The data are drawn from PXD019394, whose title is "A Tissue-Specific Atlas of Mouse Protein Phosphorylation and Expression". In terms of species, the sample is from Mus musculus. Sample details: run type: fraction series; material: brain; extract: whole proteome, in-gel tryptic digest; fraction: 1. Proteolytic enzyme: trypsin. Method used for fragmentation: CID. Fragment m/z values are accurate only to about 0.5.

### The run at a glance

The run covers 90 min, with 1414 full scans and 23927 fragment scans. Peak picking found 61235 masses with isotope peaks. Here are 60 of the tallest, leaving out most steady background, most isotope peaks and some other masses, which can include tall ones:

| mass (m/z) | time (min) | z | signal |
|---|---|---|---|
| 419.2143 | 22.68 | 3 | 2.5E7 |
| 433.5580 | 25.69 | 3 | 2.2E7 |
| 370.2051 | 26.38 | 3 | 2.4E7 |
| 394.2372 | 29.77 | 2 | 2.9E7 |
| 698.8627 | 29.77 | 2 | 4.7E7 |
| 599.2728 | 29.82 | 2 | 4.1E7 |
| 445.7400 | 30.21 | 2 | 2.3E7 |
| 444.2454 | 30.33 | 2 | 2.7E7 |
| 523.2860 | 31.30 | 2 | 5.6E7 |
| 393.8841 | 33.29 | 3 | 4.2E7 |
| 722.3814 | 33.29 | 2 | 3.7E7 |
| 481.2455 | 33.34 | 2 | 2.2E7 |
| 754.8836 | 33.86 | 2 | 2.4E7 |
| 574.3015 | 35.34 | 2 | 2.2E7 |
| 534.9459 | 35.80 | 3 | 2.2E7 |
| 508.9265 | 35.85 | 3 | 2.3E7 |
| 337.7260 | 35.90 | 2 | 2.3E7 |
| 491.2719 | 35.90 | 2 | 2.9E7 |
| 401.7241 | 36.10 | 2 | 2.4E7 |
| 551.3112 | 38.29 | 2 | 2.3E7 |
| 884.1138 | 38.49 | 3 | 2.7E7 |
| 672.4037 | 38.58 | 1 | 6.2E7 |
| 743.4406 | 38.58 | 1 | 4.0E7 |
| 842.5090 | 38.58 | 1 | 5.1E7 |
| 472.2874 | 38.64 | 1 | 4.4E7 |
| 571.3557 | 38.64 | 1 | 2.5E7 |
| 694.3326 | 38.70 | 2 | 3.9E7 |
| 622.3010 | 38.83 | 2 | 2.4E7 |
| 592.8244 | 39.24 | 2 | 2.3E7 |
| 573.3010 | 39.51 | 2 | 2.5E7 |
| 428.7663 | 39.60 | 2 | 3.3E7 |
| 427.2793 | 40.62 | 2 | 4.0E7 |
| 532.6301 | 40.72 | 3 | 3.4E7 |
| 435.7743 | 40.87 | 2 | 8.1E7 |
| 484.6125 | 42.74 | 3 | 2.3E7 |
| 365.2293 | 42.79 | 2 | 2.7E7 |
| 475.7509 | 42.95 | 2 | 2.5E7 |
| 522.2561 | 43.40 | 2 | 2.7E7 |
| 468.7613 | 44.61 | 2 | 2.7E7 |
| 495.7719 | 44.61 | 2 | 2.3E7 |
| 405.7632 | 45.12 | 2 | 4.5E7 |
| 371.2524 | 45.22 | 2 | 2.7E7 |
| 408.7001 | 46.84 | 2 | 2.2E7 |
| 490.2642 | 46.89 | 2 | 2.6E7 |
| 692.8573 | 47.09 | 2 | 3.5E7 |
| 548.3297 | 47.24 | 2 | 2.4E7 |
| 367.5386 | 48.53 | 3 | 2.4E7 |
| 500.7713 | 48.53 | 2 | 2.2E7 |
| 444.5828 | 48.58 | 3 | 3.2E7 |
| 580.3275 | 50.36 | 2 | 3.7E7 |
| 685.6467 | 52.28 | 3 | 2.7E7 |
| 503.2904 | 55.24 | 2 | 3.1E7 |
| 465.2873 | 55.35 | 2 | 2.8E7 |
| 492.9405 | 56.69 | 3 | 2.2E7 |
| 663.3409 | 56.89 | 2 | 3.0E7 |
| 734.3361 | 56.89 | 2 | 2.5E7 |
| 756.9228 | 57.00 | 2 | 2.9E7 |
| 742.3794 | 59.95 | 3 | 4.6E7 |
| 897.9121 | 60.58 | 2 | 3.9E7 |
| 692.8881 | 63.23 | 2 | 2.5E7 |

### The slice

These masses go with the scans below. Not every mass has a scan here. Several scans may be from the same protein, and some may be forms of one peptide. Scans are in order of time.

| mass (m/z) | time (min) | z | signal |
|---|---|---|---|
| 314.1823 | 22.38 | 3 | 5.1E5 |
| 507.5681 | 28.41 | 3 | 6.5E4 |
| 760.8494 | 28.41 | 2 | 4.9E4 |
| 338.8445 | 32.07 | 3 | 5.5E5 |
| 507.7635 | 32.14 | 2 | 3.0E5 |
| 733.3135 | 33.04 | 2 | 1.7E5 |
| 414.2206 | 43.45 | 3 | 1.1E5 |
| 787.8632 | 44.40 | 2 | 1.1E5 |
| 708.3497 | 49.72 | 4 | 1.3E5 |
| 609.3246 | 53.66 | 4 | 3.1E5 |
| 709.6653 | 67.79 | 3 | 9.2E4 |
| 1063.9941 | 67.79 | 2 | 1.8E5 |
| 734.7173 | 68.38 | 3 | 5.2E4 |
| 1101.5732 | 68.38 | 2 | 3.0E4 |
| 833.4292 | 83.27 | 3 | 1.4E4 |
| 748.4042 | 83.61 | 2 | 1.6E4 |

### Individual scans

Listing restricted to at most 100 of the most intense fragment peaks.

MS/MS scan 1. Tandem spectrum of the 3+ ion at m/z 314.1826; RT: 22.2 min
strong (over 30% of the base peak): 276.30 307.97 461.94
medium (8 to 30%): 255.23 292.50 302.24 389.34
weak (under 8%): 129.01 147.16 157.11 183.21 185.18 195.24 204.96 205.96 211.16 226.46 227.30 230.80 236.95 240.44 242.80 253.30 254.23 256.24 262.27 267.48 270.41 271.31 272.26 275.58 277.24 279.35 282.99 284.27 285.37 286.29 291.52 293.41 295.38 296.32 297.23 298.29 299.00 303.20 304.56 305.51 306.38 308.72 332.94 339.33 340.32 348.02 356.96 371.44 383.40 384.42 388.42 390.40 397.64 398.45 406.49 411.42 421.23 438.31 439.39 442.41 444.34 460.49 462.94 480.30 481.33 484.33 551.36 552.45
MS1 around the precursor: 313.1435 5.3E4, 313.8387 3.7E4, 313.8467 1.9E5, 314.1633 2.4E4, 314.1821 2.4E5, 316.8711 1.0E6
Possible sequences:
1) KM[Oxidation]LYTLR (0.35)
2) QVEVTVHK at M+1 (0.10)
3) something else (0.55)
The fragments do not clearly separate these candidates.
Source protein: Cadherin-9 (Cdh9, P70407), if the peptide is right
Assignments, assuming the first: 276.30 (b2) | 389.34 (y3 or b3)

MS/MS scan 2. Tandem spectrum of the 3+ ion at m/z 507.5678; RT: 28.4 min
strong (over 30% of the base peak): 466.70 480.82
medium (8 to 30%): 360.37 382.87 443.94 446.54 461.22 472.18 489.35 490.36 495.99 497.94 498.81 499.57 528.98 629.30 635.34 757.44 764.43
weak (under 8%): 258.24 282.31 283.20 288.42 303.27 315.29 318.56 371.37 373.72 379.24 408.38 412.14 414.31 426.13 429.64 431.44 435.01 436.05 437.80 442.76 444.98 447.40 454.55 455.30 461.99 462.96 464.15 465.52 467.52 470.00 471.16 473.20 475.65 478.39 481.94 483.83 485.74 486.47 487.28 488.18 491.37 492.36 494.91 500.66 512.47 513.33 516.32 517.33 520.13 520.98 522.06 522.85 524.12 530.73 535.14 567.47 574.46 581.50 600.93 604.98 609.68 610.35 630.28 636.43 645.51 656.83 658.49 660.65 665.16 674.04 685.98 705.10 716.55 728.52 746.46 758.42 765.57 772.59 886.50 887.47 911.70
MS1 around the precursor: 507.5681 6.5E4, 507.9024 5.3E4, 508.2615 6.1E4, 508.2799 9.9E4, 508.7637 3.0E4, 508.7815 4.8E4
Possible sequences:
1) HNTYLQEC[Propionamide]TGQR (0.90)
Source protein: E3 ubiquitin-protein ligase UBR4 (Ubr4, A2AN08)
Assignments: 360.37 (y3) | 382.87 (y6(2+)) | 443.94 (b7(2+)) | 461.22 (y4) | 516.32 (b4) | 517.33 (b4 iso1) | 629.30 (b5) | 630.28 (b5 iso1) | 635.34 (y5) | 636.43 (y5 iso1) | 757.44 (b6) | 758.42 (b6 iso1) | 764.43 (y6) | 765.57 (y6 iso1) | 886.50 (b7) | 887.47 (b7 iso1)

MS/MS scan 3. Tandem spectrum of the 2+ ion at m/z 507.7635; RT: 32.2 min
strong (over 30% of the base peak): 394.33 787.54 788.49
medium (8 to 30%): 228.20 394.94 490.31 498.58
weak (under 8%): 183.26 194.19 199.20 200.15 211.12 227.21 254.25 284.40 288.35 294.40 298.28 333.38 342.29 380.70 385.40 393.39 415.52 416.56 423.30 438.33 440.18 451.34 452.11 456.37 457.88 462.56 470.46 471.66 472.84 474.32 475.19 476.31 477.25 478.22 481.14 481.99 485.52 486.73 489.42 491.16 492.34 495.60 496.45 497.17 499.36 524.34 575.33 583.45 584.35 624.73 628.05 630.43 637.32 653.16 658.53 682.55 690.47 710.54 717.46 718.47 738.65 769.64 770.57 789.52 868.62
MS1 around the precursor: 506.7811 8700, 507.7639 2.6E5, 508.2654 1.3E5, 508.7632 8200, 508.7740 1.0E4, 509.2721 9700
Possible sequences:
1) LIASC[Carbamidomethyl]HWK (0.99)
Source protein: E3 ubiquitin-protein ligase UBR4 (Ubr4, A2AN08)
Assignments: 199.20 (a2) | 227.21 (b2) | 298.28 (b3) | 333.38 (y2) | 385.40 (b4) | 394.94 (y6(2+)) | 451.34 (y7(2+)) | 498.58 (parent-H2O(2+)) | 682.55 (b6) | 717.46 (y5) | 718.47 (y5 iso1) | 770.57 (y6-H2O) | 788.49 (y6) | 789.52 (y6 iso1) | 868.62 (b7)

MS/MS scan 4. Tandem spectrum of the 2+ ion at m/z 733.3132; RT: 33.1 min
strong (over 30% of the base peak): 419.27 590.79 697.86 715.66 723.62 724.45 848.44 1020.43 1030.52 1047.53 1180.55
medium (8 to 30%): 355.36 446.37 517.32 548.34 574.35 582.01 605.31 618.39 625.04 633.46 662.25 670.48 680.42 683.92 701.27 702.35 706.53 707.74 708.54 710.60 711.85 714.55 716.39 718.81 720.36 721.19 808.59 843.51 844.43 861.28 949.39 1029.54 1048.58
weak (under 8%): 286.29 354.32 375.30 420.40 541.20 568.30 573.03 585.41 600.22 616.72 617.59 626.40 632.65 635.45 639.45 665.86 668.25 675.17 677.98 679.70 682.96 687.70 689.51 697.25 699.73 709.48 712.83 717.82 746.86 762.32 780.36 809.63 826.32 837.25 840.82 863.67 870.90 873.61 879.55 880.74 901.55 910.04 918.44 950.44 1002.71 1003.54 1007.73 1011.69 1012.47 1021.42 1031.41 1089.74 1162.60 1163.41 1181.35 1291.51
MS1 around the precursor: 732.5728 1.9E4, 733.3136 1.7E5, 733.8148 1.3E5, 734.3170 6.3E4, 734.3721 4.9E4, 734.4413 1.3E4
Possible sequences:
1) VWC[Carbamidomethyl]ATNEGEPM[Oxidation]R (0.99)
Source protein: E3 ubiquitin-protein ligase UBR4 (Ubr4, A2AN08)
Assignments: 286.29 (b2) | 419.27 (y3) | 420.40 (y3 iso1) | 446.37 (b3) | 517.32 (b4) | 548.34 (y4) | 590.79 (y10(2+)) | 600.22 (b5-H2O) | 605.31 (y5) | 618.39 (b5) | 683.92 (y11(2+)) | 716.39 (y6-H2O) | 724.45 (parent-H2O(2+)) | 843.51 (b7-H2O) | 844.43 (b7-NH3) | 848.44 (y7) | 861.28 (b7) | 901.55 (b8-NH3) | 918.44 (b8) | 949.39 (y8) | 950.44 (y8 iso1) | 1020.43 (y9) | 1021.42 (y9 iso1) | 1029.54 (b9-H2O) | 1030.52 (b9-NH3) | 1031.41 (b9-NH3 iso1) | 1047.53 (b9) | 1048.58 (b9 iso1) | 1162.60 (y10-H2O) | 1180.55 (y10) | 1181.35 (y10 iso1) | 1291.51 (b11)

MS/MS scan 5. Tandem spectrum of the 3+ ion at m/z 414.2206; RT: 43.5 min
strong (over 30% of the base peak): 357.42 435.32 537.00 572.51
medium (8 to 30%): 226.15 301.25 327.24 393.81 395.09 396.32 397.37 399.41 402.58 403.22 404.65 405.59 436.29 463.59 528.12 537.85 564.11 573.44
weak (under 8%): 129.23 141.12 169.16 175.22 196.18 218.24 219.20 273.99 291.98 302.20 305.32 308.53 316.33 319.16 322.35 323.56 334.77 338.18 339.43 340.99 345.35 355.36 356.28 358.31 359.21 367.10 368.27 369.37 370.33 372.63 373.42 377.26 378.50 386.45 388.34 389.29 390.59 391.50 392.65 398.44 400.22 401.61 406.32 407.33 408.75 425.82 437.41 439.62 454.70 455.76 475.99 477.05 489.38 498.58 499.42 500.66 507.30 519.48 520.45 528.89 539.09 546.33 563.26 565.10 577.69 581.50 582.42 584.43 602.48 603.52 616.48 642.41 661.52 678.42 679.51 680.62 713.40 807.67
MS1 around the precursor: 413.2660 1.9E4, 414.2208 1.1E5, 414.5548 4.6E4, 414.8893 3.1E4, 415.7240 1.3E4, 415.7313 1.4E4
Possible sequences:
1) PAFTFNKPYR (0.99)
Source protein: Teneurin-1 (Tenm1, Q9WTS4)
Assignments: 169.16 (b2) | 175.22 (y1) | 316.33 (b3) | 338.18 (y2) | 435.32 (y3) | 436.29 (y3 iso1) | 463.59 (y7(2+)) | 537.00 (y8(2+)) | 572.51 (y9(2+)) | 678.42 (b6)

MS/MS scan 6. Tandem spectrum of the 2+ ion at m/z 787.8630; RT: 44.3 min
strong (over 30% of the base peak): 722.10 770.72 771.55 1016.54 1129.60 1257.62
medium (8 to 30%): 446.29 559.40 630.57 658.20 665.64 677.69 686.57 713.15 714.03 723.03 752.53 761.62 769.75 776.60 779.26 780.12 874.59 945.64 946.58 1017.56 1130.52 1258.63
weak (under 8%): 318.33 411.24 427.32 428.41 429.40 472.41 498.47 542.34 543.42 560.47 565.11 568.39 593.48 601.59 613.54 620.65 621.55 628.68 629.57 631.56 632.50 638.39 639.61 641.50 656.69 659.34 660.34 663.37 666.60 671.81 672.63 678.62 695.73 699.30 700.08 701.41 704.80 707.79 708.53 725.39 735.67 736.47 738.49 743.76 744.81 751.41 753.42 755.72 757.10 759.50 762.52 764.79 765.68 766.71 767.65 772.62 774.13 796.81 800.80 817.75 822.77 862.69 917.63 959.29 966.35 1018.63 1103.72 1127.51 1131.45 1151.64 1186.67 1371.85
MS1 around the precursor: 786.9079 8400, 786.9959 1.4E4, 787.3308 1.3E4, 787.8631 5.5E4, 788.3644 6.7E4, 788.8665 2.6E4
Possible sequences:
1) GREEWESAALQNAN (0.99)
Source protein: E3 ubiquitin-protein ligase UBR4 (Ubr4, A2AN08)
Assignments: 318.33 (y3) | 446.29 (y4) | 472.41 (b4) | 542.34 (y5-NH3) | 559.40 (y5) | 560.47 (y5 iso1) | 630.57 (y6) | 631.56 (y6 iso1) | 641.50 (b5-NH3) | 658.20 (b5) | 659.34 (b5 iso1) | 686.57 (b12(2+)) | 701.41 (y7) | 722.10 (b13(2+)) | 779.26 (parent-H2O(2+)) | 874.59 (b7) | 945.64 (b8) | 946.58 (b8 iso1) | 1016.54 (b9) | 1017.56 (b9 iso1) | 1103.72 (y10) | 1129.60 (b10) | 1130.52 (b10 iso1) | 1257.62 (b11) | 1258.63 (b11 iso1) | 1371.85 (b12)

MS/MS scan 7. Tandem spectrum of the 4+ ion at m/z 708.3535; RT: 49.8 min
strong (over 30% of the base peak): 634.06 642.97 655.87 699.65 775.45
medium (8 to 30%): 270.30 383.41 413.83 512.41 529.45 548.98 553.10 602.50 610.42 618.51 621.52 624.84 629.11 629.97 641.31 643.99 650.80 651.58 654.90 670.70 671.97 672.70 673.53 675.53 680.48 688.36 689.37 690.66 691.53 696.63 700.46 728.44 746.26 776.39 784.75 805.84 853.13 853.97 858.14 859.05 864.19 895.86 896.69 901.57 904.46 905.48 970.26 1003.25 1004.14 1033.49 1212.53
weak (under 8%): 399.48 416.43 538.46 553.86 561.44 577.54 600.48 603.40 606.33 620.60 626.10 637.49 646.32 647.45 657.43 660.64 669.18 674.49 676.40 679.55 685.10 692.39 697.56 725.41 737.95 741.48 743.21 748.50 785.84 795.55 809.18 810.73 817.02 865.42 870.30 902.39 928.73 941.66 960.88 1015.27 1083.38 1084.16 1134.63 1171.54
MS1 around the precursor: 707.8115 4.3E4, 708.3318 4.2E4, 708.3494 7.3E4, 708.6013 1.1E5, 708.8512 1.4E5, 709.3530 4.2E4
Possible sequences:
1) KQQGYSTVSHFNIVHYDC[Carbamidomethyl]HLAAVR (0.99)
Source protein: E3 ubiquitin-protein ligase UBR4 (Ubr4, A2AN08)
Assignments: 413.83 (y7(2+)) | 416.43 (y4) | 512.41 (y5-NH3) | 529.45 (y5) | 621.52 (y10(2+)) | 680.48 (b12-H2O(2+) or y17(3+)) | 746.26 (b13(2+)) | 775.45 (b7-H2O or y13-H2O(2+)) | 784.75 (y13(2+)) | 795.55 (b14(2+)) | 858.14 (y14(2+)) | 859.05 (y22(3+)) | 864.19 (b15(2+)) | 941.66 (y8) | 970.26 (y16(2+)) | 1003.25 (b17(2+))

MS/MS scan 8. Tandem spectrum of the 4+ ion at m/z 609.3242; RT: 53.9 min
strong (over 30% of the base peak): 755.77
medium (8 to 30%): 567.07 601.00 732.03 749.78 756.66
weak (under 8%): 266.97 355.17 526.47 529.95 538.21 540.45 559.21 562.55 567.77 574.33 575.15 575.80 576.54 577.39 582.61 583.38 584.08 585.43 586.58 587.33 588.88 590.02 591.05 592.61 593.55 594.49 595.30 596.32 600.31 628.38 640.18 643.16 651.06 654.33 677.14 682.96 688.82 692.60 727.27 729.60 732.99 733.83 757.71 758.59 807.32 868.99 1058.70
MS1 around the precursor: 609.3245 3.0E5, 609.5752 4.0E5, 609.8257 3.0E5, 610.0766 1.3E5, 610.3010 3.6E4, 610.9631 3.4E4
Possible sequences:
1) GLAM[Oxidation]QHPATQVLIGTDSITSLHK (0.99)
Source protein: E3 ubiquitin-protein ligase UBR4 (Ubr4, A2AN08)
Assignments: 526.47 (b10(2+)) | 529.95 (y10(2+)) | 567.07 (b11-H2O(2+)) | 585.43 (y5) | 586.58 (y11(2+)) | 594.49 (y17(3+)) | 643.16 (y12(2+)) | 682.96 (y19(3+)) | 688.82 (b13(2+)) | 692.60 (y13(2+)) | 732.03 (y20(3+)) | 749.78 (y21-H2O(3+) or y21-NH3(3+)) | 755.77 (y21(3+))

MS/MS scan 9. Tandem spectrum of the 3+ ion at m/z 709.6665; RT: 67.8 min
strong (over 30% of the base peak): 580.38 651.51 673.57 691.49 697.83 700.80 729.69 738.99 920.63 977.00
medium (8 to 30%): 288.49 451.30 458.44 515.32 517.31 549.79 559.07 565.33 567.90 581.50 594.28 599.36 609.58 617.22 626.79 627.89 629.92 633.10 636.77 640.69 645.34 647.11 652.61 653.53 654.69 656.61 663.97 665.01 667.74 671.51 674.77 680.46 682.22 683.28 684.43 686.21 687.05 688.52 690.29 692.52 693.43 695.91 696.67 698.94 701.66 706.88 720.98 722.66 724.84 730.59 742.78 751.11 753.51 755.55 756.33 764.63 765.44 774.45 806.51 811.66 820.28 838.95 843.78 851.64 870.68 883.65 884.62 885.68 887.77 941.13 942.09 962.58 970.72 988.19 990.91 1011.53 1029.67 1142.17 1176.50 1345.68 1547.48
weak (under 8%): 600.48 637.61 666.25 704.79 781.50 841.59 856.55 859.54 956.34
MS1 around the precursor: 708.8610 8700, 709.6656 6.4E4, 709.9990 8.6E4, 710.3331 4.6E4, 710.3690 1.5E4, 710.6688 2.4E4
Possible sequences:
1) VPTSNTEGGWSC[Carbamidomethyl]SLAEYIR (0.99)
Source protein: E3 ubiquitin-protein ligase UBR4 (Ubr4, A2AN08)
Assignments: 288.49 (y2) | 451.30 (y3) | 515.32 (b10(2+)) | 559.07 (b11(2+)) | 580.38 (y4) | 581.50 (y4 iso1) | 651.51 (y5) | 652.61 (y5 iso1) | 671.51 (y11(2+)) | 673.57 (b13-H2O(2+)) | 729.69 (b7) | 730.59 (b7 iso1) | 738.99 (b14(2+)) | 764.63 (y6 or y13(2+)) | 774.45 (b15(2+)) | 838.95 (b16(2+)) | 851.64 (y7) | 920.63 (b17(2+)) | 977.00 (b18(2+)) | 1011.53 (y8) | 1029.67 (b10)

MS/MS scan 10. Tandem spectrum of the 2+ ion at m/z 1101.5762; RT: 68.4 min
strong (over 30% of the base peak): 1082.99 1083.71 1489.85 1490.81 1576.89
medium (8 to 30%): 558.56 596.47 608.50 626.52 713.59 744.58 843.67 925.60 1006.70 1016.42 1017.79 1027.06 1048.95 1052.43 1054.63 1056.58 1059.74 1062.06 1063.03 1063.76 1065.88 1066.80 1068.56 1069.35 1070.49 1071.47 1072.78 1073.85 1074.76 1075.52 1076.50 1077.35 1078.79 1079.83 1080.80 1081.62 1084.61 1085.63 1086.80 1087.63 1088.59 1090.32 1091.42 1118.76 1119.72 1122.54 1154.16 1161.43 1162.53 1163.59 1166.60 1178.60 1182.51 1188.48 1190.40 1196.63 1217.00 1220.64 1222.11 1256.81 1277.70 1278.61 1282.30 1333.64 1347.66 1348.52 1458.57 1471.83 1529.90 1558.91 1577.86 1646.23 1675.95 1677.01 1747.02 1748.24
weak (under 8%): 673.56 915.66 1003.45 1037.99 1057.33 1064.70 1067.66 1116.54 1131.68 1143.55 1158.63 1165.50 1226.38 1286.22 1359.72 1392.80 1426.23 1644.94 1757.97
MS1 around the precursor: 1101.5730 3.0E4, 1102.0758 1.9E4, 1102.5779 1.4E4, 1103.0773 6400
Possible sequences:
1) APSSLAVSPDGTLYVADLGNVR (0.99)
Source protein: Teneurin-1 (Tenm1, Q9WTS4)
Assignments: 558.56 (y5) | 608.50 (b7-H2O) | 626.52 (b7) | 673.56 (y6) | 713.59 (b8) | 744.58 (y7) | 843.67 (y8) | 925.60 (b10) | 1006.70 (y9) | 1017.79 (y20(2+)) | 1057.33 (y21-H2O(2+)) | 1083.71 (b12) | 1084.61 (b12 iso1) | 1119.72 (y10) | 1178.60 (b13-H2O) | 1196.63 (b13) | 1220.64 (y11) | 1277.70 (y12) | 1278.61 (y12 iso1) | 1359.72 (b14) | 1392.80 (y13) | 1471.83 (y14-H2O) | 1489.85 (y14) | 1490.81 (y14 iso1) | 1529.90 (b16) | 1558.91 (y15-H2O) | 1576.89 (y15) | 1577.86 (y15 iso1) | 1644.94 (b17) | 1675.95 (y16) | 1677.01 (y16 iso1) | 1747.02 (y17) | 1757.97 (b18)

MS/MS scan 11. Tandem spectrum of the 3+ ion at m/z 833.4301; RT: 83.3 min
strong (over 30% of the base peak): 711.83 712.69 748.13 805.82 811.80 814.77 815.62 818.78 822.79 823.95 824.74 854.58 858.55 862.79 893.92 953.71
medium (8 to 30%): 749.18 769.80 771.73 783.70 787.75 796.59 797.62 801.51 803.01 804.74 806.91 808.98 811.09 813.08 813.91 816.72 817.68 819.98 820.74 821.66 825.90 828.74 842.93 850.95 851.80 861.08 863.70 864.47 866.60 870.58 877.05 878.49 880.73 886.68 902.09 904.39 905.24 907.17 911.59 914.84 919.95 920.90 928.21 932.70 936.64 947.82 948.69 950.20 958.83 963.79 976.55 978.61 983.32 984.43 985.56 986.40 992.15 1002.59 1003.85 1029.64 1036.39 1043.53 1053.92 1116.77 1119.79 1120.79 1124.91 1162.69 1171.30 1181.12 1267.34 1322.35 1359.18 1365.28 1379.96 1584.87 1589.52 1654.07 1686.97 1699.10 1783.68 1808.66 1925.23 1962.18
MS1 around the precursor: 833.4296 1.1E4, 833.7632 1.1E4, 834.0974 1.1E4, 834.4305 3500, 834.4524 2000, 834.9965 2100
Possible sequences:
1) LFAPVALASGPDGSVYVGDFNFVR (0.90)
Source protein: Teneurin-1 (Tenm1, Q9WTS4)
Assignments: 783.70 (b8) | 797.62 (y6) | 851.80 (b18(2+)) | 854.58 (y7) | 858.55 (y16(2+)) | 870.58 (b9) | 893.92 (y17(2+)) | 936.64 (y8-NH3) | 953.71 (y8) | 986.40 (y19(2+)) | 1116.77 (y9) | 1119.79 (y22(2+)) | 1162.69 (b23(2+))

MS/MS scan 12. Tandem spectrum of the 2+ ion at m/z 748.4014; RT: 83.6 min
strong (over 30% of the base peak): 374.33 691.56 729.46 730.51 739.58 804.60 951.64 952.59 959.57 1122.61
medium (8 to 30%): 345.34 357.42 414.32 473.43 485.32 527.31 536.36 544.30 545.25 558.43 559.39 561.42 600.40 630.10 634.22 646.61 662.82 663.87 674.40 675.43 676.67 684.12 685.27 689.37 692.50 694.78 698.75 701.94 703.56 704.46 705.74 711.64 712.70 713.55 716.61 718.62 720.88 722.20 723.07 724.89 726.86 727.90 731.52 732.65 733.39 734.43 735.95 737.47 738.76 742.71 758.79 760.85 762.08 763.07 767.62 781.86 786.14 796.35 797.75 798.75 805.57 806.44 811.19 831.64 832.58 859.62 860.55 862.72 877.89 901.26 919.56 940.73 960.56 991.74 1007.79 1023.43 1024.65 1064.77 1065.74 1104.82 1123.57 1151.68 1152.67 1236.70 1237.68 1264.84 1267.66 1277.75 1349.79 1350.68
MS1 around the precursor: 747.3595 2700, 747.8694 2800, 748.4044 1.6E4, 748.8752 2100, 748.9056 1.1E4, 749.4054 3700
Possible sequences:
1) C[Carbamidomethyl]ALSLFLM[Oxidation]AVNIK (0.99)
Source protein: E3 ubiquitin-protein ligase UBR4 (Ubr4, A2AN08)
Assignments: 345.34 (b3) | 374.33 (y3) | 414.32 (b4-H2O) | 473.43 (y4) | 544.30 (y5) | 674.40 (b6-H2O) | 675.43 (b6-H2O iso1) | 691.56 (y6) | 739.58 (parent-H2O(2+)) | 804.60 (y7) | 951.64 (y8) | 1064.77 (y9) | 1065.74 (y9 iso1) | 1122.61 (b10) | 1123.57 (b10 iso1) | 1151.68 (y10) | 1152.67 (y10 iso1) | 1236.70 (b11) | 1237.68 (b11 iso1) | 1264.84 (y11) | 1349.79 (b12) | 1350.68 (b12 iso1)

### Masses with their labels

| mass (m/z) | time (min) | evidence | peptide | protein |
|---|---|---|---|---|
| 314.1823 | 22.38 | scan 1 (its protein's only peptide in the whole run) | KM[Oxidation]LYTLR (only a guess) | Cdh9, if the peptide is right (rests on one peptide) |
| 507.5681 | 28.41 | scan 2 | HNTYLQEC[Propionamide]TGQR | Ubr4 |
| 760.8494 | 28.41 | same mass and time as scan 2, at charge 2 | HNTYLQEC[Propionamide]TGQR | Ubr4 |
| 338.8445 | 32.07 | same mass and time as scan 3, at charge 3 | LIASC[Carbamidomethyl]HWK | Ubr4 |
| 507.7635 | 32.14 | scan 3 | LIASC[Carbamidomethyl]HWK | Ubr4 |
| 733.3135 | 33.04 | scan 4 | VWC[Carbamidomethyl]ATNEGEPM[Oxidation]R | Ubr4 |
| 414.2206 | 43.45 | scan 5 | PAFTFNKPYR | Tenm1 |
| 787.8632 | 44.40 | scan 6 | GREEWESAALQNAN | Ubr4 |
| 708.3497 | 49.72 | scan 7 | KQQGYSTVSHFNIVHYDC[Carbamidomethyl]HLAAVR | Ubr4 |
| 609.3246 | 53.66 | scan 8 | GLAM[Oxidation]QHPATQVLIGTDSITSLHK | Ubr4 |
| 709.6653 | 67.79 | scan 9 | VPTSNTEGGWSC[Carbamidomethyl]SLAEYIR | Ubr4 |
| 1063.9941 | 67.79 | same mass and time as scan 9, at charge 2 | VPTSNTEGGWSC[Carbamidomethyl]SLAEYIR | Ubr4 |
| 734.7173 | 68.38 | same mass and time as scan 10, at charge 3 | APSSLAVSPDGTLYVADLGNVR | Tenm1 |
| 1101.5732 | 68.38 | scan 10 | APSSLAVSPDGTLYVADLGNVR | Tenm1 |
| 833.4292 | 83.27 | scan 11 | LFAPVALASGPDGSVYVGDFNFVR | Tenm1 |
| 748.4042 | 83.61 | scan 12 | C[Carbamidomethyl]ALSLFLM[Oxidation]AVNIK | Ubr4 |

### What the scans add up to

- Scans 2, 3, 4, 6, 7, 8, 9 and 12: 8 peptides of E3 ubiquitin-protein ligase UBR4 (Ubr4, A2AN08). These scans cover residues 3989-4001, 4187-4194, 4425-4436, 4725-4747, 4870-4893, 4897-4910, 4936-4947 and 5107-5125 of its 5180 residues.
- Scans 5, 10 and 11: 3 peptides of Teneurin-1 (Tenm1, Q9WTS4). These scans cover residues 303-312, 1193-1216 and 1502-1523 of its 2731 residues.